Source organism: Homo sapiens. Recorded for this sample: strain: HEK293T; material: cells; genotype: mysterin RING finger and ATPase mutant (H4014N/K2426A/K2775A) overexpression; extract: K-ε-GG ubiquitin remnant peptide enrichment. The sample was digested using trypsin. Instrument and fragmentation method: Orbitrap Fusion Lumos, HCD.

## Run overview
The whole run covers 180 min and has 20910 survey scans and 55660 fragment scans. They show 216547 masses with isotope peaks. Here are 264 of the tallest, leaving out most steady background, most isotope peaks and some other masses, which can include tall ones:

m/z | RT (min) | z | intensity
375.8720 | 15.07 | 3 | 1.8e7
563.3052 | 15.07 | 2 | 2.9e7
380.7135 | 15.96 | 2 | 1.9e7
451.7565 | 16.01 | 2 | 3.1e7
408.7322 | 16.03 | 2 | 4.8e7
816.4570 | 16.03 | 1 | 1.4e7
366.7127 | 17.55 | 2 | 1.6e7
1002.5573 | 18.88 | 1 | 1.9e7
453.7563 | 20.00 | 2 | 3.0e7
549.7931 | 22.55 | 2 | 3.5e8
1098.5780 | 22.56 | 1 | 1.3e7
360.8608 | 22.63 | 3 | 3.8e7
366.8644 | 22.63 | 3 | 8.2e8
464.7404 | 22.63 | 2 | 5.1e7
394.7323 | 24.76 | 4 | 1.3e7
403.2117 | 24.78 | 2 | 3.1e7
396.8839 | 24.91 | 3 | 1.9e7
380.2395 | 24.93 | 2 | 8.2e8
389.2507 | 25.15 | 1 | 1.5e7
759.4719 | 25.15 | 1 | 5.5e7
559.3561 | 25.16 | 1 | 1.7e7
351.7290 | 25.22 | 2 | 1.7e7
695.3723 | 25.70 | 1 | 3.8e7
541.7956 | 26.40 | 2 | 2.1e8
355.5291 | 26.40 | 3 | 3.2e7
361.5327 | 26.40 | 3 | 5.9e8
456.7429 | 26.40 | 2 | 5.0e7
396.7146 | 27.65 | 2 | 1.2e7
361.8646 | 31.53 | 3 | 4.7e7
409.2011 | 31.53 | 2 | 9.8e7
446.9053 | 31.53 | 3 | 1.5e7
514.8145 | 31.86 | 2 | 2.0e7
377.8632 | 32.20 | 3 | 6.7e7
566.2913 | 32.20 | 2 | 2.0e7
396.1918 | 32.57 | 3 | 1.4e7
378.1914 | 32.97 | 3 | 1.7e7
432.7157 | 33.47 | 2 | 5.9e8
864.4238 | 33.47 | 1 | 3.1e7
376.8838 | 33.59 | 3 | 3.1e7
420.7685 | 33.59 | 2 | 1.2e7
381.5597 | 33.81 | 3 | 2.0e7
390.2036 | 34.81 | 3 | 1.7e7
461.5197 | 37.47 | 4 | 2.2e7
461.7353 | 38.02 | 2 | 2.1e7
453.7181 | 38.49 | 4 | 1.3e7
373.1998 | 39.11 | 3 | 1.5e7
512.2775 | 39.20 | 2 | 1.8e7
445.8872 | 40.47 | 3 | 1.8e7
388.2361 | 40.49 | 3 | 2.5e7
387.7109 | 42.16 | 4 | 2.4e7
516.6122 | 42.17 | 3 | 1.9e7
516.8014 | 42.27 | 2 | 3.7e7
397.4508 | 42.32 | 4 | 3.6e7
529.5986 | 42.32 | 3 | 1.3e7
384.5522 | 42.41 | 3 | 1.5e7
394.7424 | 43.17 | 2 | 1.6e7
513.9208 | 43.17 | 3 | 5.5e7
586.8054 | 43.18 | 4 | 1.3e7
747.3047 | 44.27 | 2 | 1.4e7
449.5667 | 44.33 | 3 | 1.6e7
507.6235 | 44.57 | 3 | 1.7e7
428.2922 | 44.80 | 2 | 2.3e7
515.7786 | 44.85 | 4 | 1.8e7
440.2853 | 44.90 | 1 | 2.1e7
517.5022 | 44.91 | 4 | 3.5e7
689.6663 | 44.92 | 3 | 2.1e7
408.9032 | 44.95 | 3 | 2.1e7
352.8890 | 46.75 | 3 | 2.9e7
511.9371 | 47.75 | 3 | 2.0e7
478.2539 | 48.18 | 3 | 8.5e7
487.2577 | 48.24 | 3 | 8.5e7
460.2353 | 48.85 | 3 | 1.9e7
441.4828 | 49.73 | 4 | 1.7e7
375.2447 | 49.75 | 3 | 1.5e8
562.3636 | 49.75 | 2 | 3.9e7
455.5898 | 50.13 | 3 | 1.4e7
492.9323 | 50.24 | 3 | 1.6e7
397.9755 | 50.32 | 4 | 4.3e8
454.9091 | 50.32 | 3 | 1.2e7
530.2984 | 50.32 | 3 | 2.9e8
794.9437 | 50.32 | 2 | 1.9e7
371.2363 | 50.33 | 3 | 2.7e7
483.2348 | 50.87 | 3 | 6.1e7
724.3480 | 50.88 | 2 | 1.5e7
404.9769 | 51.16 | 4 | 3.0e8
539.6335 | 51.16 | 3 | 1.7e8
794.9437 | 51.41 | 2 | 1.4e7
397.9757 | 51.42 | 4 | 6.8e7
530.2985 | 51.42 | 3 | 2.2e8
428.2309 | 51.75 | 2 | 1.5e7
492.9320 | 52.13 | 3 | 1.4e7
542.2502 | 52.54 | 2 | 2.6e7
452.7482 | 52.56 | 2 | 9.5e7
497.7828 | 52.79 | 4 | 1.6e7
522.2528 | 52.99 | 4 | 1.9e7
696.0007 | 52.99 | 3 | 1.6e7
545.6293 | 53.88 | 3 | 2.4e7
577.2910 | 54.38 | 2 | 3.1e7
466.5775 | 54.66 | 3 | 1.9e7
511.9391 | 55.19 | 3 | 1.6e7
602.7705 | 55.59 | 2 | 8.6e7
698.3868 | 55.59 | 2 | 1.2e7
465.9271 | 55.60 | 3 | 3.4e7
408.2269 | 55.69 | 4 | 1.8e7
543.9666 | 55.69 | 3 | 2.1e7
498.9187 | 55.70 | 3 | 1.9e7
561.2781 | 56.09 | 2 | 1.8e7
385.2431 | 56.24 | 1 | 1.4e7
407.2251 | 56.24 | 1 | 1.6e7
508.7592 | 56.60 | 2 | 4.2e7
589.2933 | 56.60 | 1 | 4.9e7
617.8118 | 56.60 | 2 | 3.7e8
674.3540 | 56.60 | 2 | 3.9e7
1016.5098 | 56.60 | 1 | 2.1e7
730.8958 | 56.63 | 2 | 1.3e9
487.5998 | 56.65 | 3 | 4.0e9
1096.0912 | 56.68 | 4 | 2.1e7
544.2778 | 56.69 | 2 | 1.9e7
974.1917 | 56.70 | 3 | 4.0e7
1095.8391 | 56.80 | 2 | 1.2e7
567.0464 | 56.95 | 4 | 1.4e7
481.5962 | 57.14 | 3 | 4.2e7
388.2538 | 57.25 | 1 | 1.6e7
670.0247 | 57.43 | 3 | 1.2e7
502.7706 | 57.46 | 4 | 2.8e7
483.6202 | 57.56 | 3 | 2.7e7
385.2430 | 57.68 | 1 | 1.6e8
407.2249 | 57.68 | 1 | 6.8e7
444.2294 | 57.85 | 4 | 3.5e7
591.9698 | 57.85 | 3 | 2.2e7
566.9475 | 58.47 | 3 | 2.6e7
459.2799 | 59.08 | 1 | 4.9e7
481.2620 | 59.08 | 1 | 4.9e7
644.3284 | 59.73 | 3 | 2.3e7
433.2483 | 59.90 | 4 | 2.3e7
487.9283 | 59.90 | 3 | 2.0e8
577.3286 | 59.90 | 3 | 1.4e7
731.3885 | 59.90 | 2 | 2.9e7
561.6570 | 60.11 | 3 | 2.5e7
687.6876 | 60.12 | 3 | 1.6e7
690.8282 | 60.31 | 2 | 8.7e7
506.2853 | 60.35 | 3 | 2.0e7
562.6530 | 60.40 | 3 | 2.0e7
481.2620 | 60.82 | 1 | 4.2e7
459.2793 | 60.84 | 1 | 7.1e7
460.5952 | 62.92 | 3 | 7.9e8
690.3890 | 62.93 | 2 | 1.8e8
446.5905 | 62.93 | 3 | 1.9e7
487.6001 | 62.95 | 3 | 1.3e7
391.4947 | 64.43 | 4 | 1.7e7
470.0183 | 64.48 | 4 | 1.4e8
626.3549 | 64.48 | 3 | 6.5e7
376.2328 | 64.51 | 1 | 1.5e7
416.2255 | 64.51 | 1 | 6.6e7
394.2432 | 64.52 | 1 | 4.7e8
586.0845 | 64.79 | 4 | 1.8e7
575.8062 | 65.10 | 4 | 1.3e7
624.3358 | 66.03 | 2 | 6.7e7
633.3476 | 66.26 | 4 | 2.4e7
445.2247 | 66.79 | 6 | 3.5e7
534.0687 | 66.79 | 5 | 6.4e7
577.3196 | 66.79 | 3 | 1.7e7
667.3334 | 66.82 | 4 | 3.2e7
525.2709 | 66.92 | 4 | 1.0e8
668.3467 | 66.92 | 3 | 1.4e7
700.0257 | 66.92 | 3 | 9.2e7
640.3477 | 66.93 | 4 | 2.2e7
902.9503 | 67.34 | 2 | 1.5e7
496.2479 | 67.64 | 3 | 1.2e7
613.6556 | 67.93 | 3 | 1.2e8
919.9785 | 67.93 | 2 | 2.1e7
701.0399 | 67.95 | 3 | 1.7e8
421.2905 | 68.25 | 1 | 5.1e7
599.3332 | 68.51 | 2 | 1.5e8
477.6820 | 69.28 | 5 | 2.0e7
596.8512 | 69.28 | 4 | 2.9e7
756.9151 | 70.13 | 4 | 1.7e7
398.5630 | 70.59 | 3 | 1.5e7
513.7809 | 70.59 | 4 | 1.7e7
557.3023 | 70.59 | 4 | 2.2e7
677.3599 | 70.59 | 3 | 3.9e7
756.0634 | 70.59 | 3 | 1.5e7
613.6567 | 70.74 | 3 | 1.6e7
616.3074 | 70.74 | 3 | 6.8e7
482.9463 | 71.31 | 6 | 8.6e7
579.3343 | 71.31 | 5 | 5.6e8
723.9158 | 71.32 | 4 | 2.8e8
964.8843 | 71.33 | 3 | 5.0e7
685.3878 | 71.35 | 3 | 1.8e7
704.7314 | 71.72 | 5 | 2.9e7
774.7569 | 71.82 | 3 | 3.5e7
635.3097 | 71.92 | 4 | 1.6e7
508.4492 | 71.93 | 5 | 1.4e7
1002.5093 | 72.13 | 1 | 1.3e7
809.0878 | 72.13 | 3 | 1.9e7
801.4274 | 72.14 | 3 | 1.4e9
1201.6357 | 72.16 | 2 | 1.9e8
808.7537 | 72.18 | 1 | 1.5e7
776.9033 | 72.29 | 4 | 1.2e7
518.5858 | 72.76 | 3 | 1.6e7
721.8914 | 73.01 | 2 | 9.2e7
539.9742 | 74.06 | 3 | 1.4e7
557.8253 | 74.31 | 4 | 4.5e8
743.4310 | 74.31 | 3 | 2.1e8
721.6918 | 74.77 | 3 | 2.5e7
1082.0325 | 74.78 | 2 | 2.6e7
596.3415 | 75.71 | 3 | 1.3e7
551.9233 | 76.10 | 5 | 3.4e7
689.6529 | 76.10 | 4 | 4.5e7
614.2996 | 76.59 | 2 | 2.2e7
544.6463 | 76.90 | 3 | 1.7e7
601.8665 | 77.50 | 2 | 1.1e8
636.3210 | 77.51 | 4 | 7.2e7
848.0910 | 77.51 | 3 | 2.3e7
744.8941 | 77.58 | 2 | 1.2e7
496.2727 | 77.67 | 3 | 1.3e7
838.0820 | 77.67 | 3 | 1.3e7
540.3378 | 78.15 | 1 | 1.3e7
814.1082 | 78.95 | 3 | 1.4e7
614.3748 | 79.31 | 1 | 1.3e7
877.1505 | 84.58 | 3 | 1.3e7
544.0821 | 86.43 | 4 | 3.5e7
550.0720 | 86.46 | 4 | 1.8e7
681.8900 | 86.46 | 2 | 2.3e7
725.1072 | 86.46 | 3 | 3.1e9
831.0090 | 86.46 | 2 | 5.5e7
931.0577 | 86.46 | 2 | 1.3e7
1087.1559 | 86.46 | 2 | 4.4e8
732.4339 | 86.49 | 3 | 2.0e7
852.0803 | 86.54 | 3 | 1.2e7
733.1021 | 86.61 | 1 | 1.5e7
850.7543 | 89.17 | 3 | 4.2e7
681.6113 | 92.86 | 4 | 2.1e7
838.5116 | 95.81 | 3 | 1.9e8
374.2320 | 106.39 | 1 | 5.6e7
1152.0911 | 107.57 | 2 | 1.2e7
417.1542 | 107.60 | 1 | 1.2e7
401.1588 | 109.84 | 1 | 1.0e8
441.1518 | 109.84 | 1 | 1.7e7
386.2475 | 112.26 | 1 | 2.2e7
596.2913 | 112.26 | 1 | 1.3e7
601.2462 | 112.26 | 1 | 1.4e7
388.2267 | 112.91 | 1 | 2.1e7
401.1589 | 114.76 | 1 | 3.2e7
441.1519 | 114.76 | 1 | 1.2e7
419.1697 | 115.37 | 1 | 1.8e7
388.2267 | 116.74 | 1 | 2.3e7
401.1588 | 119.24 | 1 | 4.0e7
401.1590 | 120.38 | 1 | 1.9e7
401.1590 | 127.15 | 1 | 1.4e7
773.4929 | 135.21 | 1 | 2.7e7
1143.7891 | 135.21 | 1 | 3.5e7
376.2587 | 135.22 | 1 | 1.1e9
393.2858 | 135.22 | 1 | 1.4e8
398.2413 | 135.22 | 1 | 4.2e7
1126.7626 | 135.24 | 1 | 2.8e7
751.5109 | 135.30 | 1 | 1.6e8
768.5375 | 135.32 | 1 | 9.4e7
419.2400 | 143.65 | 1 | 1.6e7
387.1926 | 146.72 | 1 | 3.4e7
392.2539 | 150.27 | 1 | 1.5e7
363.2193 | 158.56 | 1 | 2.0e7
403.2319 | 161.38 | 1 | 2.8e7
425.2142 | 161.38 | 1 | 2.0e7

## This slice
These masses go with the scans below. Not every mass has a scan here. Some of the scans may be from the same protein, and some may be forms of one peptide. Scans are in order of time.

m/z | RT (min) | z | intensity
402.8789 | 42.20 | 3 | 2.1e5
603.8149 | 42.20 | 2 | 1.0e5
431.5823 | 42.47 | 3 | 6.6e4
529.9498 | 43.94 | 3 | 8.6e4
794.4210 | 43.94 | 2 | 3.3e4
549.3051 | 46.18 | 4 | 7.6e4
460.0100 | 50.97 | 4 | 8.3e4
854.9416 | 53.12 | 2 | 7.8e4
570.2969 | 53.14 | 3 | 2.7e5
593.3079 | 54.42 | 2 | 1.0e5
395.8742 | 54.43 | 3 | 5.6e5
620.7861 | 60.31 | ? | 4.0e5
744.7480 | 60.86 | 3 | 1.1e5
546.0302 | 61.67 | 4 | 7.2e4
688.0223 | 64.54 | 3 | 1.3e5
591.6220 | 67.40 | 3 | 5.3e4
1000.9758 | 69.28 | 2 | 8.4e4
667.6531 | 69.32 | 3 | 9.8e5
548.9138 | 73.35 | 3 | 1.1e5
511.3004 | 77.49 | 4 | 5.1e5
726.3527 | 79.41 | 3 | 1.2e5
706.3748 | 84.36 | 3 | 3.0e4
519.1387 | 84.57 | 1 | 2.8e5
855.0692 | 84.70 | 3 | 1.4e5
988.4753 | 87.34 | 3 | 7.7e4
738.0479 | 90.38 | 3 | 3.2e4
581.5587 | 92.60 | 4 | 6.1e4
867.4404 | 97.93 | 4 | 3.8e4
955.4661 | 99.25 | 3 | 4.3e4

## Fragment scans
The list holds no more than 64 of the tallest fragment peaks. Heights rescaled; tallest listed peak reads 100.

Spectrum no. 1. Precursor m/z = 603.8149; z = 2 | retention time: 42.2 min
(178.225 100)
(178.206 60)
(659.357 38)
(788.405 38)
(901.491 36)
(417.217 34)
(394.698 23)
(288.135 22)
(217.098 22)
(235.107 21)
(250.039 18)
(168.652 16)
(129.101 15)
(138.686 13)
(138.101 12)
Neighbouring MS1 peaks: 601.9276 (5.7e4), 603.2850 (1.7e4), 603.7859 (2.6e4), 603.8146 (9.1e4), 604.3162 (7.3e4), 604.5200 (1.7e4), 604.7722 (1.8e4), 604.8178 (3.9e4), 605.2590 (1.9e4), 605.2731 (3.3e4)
Putative peptide: FSALEK(+114.04)AGGGR
Certainty: confident, 99%
Peaks accounted for:
ion	m/z
b2-H2O	217.098
b2	235.107
b3-H2O	288.135
y7++	394.698
y5	417.217
y6	659.357
y7	788.405
y8	901.491

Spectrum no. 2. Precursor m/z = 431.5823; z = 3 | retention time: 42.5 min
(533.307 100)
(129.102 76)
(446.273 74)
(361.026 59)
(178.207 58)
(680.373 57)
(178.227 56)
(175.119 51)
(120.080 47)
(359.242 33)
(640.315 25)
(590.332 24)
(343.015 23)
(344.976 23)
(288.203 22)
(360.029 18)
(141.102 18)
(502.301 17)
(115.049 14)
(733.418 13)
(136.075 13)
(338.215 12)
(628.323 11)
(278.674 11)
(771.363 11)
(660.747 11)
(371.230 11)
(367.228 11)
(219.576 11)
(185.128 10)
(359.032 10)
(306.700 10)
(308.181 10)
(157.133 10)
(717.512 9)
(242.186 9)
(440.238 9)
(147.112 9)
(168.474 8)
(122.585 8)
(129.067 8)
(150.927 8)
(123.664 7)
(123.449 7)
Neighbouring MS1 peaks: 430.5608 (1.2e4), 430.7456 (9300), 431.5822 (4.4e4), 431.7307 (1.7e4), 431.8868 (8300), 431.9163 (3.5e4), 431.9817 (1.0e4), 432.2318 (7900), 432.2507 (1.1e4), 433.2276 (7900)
Putative peptide: LKEK(+114.04)FSSALR
Certainty: probable, 95%
Peaks accounted for:
ion	m/z
immonium F	120.080
int. AL-CO	157.133
y1	175.119
int. AL	185.128
b2	242.186
y2	288.203
y3	359.242
b3	371.230
y4	446.273
y5	533.307
y9++	590.332
y6	680.373

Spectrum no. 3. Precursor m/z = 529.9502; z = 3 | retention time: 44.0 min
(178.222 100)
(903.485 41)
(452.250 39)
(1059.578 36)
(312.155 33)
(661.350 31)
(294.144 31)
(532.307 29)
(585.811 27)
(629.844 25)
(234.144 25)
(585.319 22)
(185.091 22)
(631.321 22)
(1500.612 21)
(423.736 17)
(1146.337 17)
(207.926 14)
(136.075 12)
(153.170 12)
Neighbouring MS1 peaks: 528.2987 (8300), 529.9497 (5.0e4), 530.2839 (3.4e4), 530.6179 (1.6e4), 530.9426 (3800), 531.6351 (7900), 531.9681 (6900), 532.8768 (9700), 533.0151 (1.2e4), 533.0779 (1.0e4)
Putative peptide: ETVAQGVK(+114.04)EGQLSK
Certainty: probable, 90%
Peaks accounted for:
ion	m/z
y2	234.144
b3-H2O	312.155
y7++	452.250
y5	532.307
y10-H2O++	585.319
y10-NH3++	585.811
y11++	629.844
y6	661.350
y7	903.485
y9	1059.578

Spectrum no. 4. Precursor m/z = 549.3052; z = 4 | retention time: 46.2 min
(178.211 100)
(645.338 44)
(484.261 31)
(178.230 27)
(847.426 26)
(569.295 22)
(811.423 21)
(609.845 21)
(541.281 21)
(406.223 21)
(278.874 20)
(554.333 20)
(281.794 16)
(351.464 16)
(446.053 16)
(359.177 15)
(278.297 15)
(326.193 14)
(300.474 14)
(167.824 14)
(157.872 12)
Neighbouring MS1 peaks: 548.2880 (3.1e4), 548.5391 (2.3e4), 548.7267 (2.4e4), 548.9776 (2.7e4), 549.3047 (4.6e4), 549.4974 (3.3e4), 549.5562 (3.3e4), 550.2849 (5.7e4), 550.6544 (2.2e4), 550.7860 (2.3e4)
Putative peptide: LKPTNPAAQK(+114.04)ALTTPTHYK
Certainty: possible, 55%
Not ruled out: LK(+114.04)PTNPAAQKALTTPTHYK [unlikely, 5%]
Peaks accounted for (best match):
ion	m/z
b6++	326.193
b5	554.333
y5	645.338
y7	847.426

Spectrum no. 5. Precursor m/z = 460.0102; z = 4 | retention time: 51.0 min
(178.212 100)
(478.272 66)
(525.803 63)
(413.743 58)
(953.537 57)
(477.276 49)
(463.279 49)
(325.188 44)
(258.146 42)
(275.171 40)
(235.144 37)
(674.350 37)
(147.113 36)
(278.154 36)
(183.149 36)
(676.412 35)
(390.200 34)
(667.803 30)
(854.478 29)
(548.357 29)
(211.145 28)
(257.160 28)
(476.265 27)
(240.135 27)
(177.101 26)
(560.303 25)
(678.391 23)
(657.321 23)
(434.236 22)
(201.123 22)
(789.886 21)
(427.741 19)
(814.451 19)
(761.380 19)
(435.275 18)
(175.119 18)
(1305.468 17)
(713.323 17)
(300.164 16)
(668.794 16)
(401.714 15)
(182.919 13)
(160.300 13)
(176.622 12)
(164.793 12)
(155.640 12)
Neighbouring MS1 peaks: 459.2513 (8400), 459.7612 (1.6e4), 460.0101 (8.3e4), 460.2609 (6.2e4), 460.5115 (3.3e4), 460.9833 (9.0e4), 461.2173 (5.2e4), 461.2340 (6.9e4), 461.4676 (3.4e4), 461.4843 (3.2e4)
Putative peptide: K(+114.04)ESKGPIVPLNVADQK
Certainty: probable, 85%
Not ruled out: KESK(+114.04)GPIVPLNVADQK [unlikely, 10%]
Peaks accounted for (best match):
ion	m/z
y1	147.113
y2-H2O	257.160
y2-NH3	258.146
y2	275.171
int. PLN	325.188
y3	390.200
b7++	427.741
y8-NH3++	434.236
b8++	477.276
b9++	525.803
y5	560.303
y6-NH3	657.321
y6	674.350
b7	854.478
b8	953.537

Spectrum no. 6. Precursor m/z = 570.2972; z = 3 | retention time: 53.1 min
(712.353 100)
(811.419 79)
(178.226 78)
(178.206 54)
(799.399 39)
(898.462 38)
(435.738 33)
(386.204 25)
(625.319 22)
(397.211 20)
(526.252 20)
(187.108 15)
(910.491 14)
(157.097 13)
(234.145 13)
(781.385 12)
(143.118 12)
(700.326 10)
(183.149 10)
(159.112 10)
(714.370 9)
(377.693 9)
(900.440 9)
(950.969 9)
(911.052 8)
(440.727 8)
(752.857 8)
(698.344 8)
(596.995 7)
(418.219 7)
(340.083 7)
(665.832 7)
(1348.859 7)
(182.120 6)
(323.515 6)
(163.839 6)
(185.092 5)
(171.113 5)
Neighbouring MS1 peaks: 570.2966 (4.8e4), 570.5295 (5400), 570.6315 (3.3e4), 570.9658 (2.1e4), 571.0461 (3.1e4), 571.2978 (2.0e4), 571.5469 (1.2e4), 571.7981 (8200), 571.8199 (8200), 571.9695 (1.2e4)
Putative peptide: SPGTK(+114.04)DVVVSVEYSK
Certainty: confident, 99%
Peaks accounted for:
ion	m/z
a2	157.097
int. VS-CO	159.112
b2	185.092
int. VS	187.108
y2	234.145
y3	397.211
b8-H2O++	440.727
y4	526.252
y5	625.319
b6	700.326
y6	712.353
b7-H2O	781.385
b7	799.399
y7	811.419
b8	898.462
y8	910.491

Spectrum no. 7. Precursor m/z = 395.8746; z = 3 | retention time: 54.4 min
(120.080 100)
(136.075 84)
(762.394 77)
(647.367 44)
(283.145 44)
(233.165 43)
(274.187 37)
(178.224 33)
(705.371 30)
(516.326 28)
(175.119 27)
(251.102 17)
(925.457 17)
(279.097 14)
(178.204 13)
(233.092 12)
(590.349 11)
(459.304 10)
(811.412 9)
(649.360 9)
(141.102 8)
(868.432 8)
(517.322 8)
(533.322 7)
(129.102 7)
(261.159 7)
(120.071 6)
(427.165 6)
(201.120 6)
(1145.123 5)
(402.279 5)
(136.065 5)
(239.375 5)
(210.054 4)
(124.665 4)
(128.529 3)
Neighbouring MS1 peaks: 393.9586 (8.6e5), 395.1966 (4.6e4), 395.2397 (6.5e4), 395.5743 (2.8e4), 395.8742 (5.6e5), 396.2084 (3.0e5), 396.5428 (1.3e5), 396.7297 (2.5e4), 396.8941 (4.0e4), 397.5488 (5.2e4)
Putative peptide: IFYDMK(+114.04)VR
Certainty: confident, 99%
Peaks accounted for:
ion	m/z
immonium F	120.080
immonium Y	136.075
y1	175.119
a2	233.165
int. YD-CO	251.102
b2	261.159
y2	274.187
int. YD	279.097
y3	516.326
y4	647.367
y5	762.394
y6	925.457

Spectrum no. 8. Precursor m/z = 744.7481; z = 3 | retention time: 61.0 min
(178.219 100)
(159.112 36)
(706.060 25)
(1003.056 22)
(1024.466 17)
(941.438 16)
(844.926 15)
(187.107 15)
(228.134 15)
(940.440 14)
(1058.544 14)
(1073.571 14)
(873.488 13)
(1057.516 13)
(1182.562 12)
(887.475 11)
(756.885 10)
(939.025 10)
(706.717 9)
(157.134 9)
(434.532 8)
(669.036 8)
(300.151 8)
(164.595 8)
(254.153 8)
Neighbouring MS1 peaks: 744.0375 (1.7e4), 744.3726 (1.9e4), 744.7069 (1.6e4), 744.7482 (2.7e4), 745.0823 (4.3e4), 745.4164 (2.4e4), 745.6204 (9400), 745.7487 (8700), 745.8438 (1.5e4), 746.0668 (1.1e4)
Putative peptide: VQQMHRPK(+114.04)LIGEELAQLK
Certainty: possible, 55%
Peaks accounted for:
ion	m/z
b2	228.134
y16+++	669.036
y14++	873.488
y8	887.475
y15++	939.025
y16++	1003.056

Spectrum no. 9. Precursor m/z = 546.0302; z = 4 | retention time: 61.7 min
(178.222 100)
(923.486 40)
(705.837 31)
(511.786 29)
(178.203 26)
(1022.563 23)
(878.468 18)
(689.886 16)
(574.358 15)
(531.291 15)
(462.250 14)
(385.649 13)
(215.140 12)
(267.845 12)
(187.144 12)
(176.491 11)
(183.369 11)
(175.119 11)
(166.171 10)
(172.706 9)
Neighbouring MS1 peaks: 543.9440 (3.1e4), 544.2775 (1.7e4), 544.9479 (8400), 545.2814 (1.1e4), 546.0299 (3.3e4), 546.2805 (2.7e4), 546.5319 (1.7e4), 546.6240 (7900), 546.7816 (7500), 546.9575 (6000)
Putative peptide: ITNEK(+114.04)GEC(+57.02)IVSDFTIGRK
Certainty: possible, 60%
Peaks accounted for:
ion	m/z
a2	187.144
b2	215.140
y8++	462.250
y9++	511.786
y5	574.358
y8	923.486
y9	1022.563

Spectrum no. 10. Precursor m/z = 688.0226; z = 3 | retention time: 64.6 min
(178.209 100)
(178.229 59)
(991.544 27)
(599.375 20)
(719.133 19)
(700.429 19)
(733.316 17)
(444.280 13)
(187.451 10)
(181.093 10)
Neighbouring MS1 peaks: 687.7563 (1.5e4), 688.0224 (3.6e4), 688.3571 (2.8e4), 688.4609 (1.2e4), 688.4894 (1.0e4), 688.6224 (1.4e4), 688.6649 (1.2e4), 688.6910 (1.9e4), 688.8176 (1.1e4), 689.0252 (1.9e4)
Putative peptide: K(+114.04)PDEDMKLYQTPLELK
Certainty: possible, 40%
Not ruled out: KPDEDMK(+114.04)LYQTPLELK [unlikely, 20%]
Peaks accounted for (best match):
ion	m/z
y5	599.375
y6	700.429
y8	991.544

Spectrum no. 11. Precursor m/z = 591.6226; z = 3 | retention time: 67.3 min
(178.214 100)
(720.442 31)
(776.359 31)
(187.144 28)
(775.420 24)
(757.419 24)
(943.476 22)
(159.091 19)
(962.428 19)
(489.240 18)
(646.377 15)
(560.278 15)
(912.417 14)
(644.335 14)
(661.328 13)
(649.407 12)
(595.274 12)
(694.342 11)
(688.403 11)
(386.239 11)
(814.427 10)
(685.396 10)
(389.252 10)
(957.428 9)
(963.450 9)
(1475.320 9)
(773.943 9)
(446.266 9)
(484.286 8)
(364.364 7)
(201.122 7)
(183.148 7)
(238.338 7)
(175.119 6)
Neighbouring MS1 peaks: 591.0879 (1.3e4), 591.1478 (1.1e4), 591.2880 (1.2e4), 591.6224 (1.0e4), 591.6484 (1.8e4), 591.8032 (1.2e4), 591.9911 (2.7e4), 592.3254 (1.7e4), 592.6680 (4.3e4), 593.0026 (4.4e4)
Putative peptide: unidentified

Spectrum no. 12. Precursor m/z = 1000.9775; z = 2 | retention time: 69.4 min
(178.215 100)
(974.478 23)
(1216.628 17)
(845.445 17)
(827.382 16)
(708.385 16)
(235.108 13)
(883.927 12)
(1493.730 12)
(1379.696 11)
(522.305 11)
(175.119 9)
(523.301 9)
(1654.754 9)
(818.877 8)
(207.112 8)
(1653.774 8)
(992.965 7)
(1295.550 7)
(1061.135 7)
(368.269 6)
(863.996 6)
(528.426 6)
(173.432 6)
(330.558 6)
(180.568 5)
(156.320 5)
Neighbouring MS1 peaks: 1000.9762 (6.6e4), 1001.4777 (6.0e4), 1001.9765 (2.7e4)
Putative peptide: SFIC(+57.02)NYK(+114.04)EHWFTVR
Certainty: confident, 99%
Peaks accounted for:
ion	m/z
y1	175.119
a2	207.112
b2	235.108
y4	522.305
y5	708.385
y11-NH3++	818.877
y11++	827.382
y6	845.445
y12++	883.927
y7	974.478
y8	1216.628
y9	1379.696
y10	1493.730
y11	1653.774

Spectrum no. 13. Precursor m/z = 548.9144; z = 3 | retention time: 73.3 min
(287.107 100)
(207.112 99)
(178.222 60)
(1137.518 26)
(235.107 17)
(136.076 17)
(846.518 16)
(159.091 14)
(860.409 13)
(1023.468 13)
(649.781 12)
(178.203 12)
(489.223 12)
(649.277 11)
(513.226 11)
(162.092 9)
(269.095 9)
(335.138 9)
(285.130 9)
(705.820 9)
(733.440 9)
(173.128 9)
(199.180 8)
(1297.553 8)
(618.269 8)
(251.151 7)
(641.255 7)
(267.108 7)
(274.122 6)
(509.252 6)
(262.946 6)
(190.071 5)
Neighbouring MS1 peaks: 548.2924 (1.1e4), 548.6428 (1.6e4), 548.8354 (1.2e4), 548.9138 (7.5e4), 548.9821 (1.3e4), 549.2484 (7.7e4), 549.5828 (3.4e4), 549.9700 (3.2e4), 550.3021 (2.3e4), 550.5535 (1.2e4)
Compared with scan 12, this peptide measures about 356.22 Da lighter. Shared peaks include scan 12's b2. Shifted by that mass: that scan's y6 to 489.223 (y3 here), y7 to 618.269 (y4 here), y8 to 860.409 (y5 here), y9 to 1023.468 (y6 here), y10 to 1137.518 (y7 here).
Putative peptide: SFIC(+57.02)NYK(+114.04)EHWF
Certainty: confident, 99%
Peaks accounted for:
ion	m/z
immonium Y	136.076
immonium W	159.091
a2	207.112
b2	235.107
int. EH	267.108
int. IC(+57.02)	274.122
y3	489.223
int. K(+114.04)EH	509.252
y4	618.269
y8++	649.277
y8++ M+1	649.781
y9++	705.820
y5	860.409
y6	1023.468
y7	1137.518
y8	1297.553

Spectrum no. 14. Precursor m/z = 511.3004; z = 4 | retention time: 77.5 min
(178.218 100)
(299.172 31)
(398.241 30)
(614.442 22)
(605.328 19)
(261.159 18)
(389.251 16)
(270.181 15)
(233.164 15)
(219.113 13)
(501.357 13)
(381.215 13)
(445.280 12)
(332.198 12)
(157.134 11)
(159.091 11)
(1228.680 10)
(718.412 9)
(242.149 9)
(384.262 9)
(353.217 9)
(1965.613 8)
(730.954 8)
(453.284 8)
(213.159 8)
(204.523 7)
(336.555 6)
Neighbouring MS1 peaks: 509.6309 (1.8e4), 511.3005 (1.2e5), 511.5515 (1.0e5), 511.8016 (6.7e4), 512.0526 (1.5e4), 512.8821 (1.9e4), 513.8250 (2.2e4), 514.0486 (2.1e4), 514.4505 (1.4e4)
Putative peptide: IFALLAGKPVWQLSEK(+114.04)K
Certainty: probable, 90%
Peaks accounted for:
ion	m/z
immonium W	159.091
a2	233.164
int. LAG	242.149
b2	261.159
b3	332.198
y2	389.251
b4	445.280
y4	605.328
y5	718.412
y9	1228.680

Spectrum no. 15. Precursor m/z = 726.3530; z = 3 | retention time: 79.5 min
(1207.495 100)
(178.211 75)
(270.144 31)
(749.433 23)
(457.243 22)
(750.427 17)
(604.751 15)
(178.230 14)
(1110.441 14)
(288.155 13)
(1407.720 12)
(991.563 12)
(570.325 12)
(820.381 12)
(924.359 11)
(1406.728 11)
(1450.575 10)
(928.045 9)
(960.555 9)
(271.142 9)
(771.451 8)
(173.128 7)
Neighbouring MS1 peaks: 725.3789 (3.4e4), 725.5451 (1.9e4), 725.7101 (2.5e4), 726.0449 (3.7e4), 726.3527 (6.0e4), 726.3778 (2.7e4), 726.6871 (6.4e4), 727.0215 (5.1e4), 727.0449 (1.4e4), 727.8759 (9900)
Putative peptide: SSILLDVK(+114.04)PWDDETDMAK
Certainty: possible, 60%
Peaks accounted for:
ion	m/z
b3-H2O	270.144
b3	288.155
int. DVK(+114.04)	457.243
int. LDVK(+114.04)	570.325
y8	924.359
y9	1110.441
y10	1207.495

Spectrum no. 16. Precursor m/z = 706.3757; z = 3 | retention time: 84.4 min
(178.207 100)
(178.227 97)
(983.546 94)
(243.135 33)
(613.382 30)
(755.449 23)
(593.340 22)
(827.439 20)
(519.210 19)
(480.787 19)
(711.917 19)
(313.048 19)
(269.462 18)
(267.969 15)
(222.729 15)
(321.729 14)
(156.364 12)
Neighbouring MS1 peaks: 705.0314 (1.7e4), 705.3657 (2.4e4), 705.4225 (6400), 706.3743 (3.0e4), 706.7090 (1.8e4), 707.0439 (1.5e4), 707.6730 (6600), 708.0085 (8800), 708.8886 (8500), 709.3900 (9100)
Putative peptide: LELFLPEEYPMAAPK(+114.04)VR
Certainty: probable, 90%
Peaks accounted for:
ion	m/z
b2	243.135
int. PEEY	519.210
y4	613.382
y6	755.449
y8	983.546

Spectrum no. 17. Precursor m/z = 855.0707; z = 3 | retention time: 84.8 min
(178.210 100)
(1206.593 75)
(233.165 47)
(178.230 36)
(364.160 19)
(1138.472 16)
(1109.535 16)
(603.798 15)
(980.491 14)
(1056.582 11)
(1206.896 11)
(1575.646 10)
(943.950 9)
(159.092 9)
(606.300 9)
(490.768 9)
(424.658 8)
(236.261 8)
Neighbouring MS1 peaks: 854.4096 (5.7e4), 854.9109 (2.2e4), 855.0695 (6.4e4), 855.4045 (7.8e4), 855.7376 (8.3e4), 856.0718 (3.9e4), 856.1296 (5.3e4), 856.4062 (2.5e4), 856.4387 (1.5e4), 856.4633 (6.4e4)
Putative peptide: FLSGSWSEFSTQPENFLK(+114.04)GC(+57.02)K
Certainty: probable, 90%
Peaks accounted for:
ion	m/z
immonium W	159.092
a2	233.165
y3	364.160
y9++	603.798
y4	606.300
y7	980.491
y8	1109.535
y9	1206.593

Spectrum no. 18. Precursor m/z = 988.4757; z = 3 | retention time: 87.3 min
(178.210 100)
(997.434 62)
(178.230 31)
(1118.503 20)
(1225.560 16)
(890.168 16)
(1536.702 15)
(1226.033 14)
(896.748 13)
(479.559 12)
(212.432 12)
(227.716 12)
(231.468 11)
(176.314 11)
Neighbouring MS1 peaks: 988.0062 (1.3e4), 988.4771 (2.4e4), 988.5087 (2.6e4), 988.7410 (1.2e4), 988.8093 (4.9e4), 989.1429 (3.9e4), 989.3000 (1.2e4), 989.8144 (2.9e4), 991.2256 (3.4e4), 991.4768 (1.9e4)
Putative peptide: SSILLDVK(+114.04)PWDDETDMAKLEEC(+57.02)VR
Certainty: possible, 60%
Peaks accounted for:
ion	m/z
y16++	997.434
y17++	1118.503
y19++	1225.560

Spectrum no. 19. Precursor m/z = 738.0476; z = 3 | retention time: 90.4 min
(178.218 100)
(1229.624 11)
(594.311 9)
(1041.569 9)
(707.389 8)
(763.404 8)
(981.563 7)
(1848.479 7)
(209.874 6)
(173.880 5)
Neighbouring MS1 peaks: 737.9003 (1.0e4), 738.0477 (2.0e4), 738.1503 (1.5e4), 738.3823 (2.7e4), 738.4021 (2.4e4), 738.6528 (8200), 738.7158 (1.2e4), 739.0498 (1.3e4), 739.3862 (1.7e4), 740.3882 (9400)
Putative peptide: ASIK(+114.04)DVLDSEGYLLFYHK
Certainty: possible, 60%
Peaks accounted for:
ion	m/z
y4	594.311
y5	707.389
b11	1229.624

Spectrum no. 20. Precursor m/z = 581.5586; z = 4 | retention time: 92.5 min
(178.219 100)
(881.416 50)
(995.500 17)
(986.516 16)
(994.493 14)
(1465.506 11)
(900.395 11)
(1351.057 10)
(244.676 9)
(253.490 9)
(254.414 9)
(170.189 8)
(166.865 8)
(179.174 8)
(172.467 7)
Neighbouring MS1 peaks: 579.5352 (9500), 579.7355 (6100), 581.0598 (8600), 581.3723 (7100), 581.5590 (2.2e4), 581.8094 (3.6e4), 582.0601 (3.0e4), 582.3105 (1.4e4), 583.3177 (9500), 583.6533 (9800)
Putative peptide: FRIDFSDIMVLGDINTK(+114.04)PK
Certainty: possible, 55%
Not ruled out: FRIDFSDIMVLGDINTKPK(+114.04) [unlikely, 5%]
Peaks accounted for (best match):
ion	m/z
b7	881.416
y8	986.516
b8	994.493
b8 M+1	995.500

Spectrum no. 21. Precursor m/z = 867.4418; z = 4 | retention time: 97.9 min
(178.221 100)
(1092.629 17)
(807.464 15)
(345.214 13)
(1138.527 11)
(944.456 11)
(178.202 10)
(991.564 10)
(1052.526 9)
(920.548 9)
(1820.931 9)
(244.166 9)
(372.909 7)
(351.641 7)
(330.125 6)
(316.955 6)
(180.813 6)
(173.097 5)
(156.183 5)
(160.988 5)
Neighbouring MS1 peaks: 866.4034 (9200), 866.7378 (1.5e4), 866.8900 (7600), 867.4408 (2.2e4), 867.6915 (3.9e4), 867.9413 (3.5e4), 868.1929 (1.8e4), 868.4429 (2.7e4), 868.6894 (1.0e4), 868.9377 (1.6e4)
Putative peptide: MK(+114.04)DNDLLVSELYRDPAEDGVTALSVYLTPK
Certainty: probable, 90%
Peaks accounted for:
ion	m/z
y2	244.166
y3	345.214
y7	807.464
y8	920.548
b7	944.456
y10	1092.629
b19++	1138.527

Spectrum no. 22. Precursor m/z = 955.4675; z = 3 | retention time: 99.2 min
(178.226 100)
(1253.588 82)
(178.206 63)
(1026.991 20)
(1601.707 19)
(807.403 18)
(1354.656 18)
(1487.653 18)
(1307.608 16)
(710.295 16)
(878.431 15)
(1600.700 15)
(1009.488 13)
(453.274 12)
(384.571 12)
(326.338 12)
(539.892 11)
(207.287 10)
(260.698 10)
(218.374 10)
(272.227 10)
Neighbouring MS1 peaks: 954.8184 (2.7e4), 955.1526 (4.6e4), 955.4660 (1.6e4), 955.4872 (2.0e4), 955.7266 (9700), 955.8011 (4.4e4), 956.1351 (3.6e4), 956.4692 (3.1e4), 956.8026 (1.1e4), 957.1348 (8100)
Putative peptide: ITTYVSFPLELDMTPFMASSK(+114.04)ESR
Certainty: probable, 90%
Peaks accounted for:
ion	m/z
int. PLEL	453.274
y6	807.403
y7	878.431
y8	1009.488
y17++	1026.991
y10	1253.588
y11	1354.656
y13	1600.700
y13 M+1	1601.707

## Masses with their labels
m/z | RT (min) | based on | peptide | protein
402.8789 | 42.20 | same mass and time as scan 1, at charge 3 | FSALEK(+114.04)AGGGR | GTF3C1
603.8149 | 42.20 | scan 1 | FSALEK(+114.04)AGGGR | GTF3C1
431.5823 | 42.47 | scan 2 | LKEK(+114.04)FSSALR | GTF3C1
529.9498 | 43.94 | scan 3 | ETVAQGVK(+114.04)EGQLSK | SAAL1
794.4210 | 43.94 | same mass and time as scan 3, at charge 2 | ETVAQGVK(+114.04)EGQLSK | SAAL1
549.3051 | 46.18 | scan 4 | LKPTNPAAQK(+114.04)ALTTPTHYK (uncertain) | NUP98, if the peptide is right
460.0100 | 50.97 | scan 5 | K(+114.04)ESKGPIVPLNVADQK (site uncertain) | SLC12A2
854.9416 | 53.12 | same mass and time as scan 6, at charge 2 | SPGTK(+114.04)DVVVSVEYSK | SLC12A2
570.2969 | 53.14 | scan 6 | SPGTK(+114.04)DVVVSVEYSK | SLC12A2
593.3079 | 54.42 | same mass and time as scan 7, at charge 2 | IFYDMK(+114.04)VR | DSTN
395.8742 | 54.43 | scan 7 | IFYDMK(+114.04)VR | DSTN
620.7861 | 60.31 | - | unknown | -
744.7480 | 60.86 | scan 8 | VQQMHRPK(+114.04)LIGEELAQLK (uncertain) | ATXN3, if the peptide is right
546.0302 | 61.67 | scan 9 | ITNEK(+114.04)GEC(+57.02)IVSDFTIGRK (uncertain) | NUP98, if the peptide is right
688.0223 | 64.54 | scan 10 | K(+114.04)PDEDMKLYQTPLELK (only a guess) | NUP98, if the peptide is right
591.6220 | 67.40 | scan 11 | unknown | -
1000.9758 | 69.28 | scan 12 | SFIC(+57.02)NYK(+114.04)EHWFTVR | ATXN3
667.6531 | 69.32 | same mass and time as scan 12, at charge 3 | SFIC(+57.02)NYK(+114.04)EHWFTVR | ATXN3
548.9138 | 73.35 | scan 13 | SFIC(+57.02)NYK(+114.04)EHWF | ATXN3
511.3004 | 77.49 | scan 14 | IFALLAGKPVWQLSEK(+114.04)K | NUP98
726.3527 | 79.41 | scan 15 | SSILLDVK(+114.04)PWDDETDMAK (uncertain) | EEF1B2, if the peptide is right
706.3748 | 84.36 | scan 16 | LELFLPEEYPMAAPK(+114.04)VR | UBE2N
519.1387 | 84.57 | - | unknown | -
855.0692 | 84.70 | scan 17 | FLSGSWSEFSTQPENFLK(+114.04)GC(+57.02)K | WRAP53
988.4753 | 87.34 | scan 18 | SSILLDVK(+114.04)PWDDETDMAKLEEC(+57.02)VR (uncertain) | EEF1B2, if the peptide is right
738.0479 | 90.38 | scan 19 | ASIK(+114.04)DVLDSEGYLLFYHK (uncertain) | USP22 (or a close relative), if the peptide is right
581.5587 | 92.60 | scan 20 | FRIDFSDIMVLGDINTK(+114.04)PK (uncertain) | SLC12A2, if the peptide is right
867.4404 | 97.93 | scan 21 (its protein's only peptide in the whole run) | MK(+114.04)DNDLLVSELYRDPAEDGVTALSVYLTPK | SHKBP1 (rests on one peptide)
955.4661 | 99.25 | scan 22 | ITTYVSFPLELDMTPFMASSK(+114.04)ESR | USP22

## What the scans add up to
- Scans 1 and 2: 2 peptides of General transcription factor 3C polypeptide 1 (GTF3C1, Q12789). These scans cover residues 1374-1383 and 1766-1776 of its 2109 residues.
- Scans 5 and 6: 2 peptides of Solute carrier family 12 member 2 (SLC12A2, P55011). These scans cover residues 944-958 and 992-1007 of its 1212 residues. Scan 20 may belong here too.
- Scans 12 and 13: 2 peptides of Ataxin-3 (ATXN3, P54252). These scans cover residues 111-124 of its 361 residues. Scan 8 may belong here too.